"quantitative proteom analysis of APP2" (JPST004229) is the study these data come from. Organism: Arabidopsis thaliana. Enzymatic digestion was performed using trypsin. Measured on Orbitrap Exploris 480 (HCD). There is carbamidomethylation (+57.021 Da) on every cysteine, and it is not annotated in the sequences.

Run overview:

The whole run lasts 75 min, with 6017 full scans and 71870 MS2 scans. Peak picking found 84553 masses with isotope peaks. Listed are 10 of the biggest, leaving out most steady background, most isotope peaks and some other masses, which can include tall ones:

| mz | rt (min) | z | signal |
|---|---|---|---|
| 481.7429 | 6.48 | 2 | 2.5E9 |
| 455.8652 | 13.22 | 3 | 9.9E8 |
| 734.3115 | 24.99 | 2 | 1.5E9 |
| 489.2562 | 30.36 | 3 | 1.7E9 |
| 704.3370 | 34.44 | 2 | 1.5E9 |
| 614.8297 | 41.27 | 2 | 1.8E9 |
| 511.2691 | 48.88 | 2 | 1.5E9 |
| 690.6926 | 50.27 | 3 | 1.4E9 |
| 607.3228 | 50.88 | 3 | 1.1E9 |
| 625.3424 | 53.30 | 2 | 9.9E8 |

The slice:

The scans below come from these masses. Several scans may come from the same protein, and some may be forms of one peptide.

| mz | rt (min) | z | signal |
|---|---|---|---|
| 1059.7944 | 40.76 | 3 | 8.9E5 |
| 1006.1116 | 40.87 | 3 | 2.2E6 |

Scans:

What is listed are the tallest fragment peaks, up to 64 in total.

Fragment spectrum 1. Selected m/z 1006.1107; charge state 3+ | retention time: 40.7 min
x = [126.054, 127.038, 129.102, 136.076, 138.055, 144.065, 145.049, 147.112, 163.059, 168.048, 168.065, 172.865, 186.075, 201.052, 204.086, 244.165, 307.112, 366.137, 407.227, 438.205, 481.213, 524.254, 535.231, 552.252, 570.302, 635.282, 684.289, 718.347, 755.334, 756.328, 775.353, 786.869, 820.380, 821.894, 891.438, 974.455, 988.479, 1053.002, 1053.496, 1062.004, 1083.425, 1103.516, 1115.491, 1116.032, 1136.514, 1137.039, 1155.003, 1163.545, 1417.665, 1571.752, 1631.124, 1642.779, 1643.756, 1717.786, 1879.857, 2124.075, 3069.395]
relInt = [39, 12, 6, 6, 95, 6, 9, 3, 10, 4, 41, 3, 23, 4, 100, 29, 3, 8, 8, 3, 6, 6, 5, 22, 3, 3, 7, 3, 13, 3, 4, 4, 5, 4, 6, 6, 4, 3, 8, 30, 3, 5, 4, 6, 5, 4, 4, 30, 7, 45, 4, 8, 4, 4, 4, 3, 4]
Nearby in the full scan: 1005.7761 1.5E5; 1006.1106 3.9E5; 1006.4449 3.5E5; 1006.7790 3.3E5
Ion assignments: {"y1": 147.112, "y2": 244.165, "y3": 407.227, "y4": 570.302, "y6": 820.380, "y7": 891.438, "y12": 1417.665, "y14": 1571.752, "y15": 1642.779, "y15²⁺": 821.894, "b5": 481.213, "b6": 552.252, "b11²⁺": 524.254, "b18": 1879.857, "y1-H2O": 129.102, "b6-NH3": 535.231, "ox HexNAc fragment": 138.055, "ox HexNAc fragment": 144.065, "ox HexNAc-2H2O": 168.065, "ox HexNAc-H2O": 186.075, "ox HexNAc": 204.086, "ox HexHexNAc": 366.137, "Y0²⁺": 1062.004, "Y1²⁺": 1163.545, "Imm-Y": 136.076}
Top hit: N[Glycan:HexNAc2Hex3]ATGHAPGPPFNAASYYYPK selected as M+1, 0.90
From: Myrosinase 1 (TGG1, P37702)

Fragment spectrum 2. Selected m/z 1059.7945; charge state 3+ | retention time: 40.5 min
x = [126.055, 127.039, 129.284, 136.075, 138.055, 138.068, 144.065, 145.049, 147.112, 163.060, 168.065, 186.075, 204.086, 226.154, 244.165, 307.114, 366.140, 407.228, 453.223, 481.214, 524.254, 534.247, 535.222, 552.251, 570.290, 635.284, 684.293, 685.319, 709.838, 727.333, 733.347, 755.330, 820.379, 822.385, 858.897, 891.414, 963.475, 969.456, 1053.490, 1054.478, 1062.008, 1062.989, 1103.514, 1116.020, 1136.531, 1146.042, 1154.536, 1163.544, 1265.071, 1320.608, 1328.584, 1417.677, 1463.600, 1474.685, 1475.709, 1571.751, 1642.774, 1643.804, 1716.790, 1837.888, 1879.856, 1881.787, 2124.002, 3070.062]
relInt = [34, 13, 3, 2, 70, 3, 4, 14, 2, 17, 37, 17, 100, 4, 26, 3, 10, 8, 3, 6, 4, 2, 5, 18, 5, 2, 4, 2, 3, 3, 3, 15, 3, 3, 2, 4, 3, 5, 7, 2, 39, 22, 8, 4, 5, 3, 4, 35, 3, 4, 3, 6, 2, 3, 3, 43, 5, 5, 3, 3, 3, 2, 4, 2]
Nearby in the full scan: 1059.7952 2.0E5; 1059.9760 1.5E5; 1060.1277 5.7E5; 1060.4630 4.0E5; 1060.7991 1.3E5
Ion assignments: {"y1": 147.112, "y2": 244.165, "y3": 407.228, "y4": 570.290, "y5": 733.347, "y6": 820.379, "y7": 891.414, "y11": 1320.608, "y12": 1417.677, "y13": 1474.685, "y14": 1571.751, "y15": 1642.774, "y18²⁺": 969.456, "b5": 481.214, "b6": 552.251, "b11²⁺": 524.254, "b17": 1716.790, "b17²⁺": 858.897, "b18": 1879.856, "y2-H2O": 226.154, "b6-H2O": 534.247, "b6-NH3": 535.222, "ox HexNAc fragment": 138.055, "ox HexNAc fragment": 144.065, "ox HexNAc-2H2O": 168.065, "ox HexNAc-H2O": 186.075, "ox HexNAc": 204.086, "ox HexHexNAc": 366.140, "Y0²⁺": 1062.008, "Y1²⁺": 1163.544, "Y2²⁺": 1265.071, "Imm-Y": 136.075}
Top hit: N[Glycan:HexNAc2Hex4]ATGHAPGPPFNAASYYYPK, 0.90
From: Myrosinase 1 (TGG1, P37702)

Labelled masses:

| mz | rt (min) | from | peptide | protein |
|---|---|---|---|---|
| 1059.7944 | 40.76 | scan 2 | N[Glycan:HexNAc2Hex4]ATGHAPGPPFNAASYYYPK | TGG1 |
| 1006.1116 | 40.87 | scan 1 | N[Glycan:HexNAc2Hex3]ATGHAPGPPFNAASYYYPK selected as M+1 | TGG1 |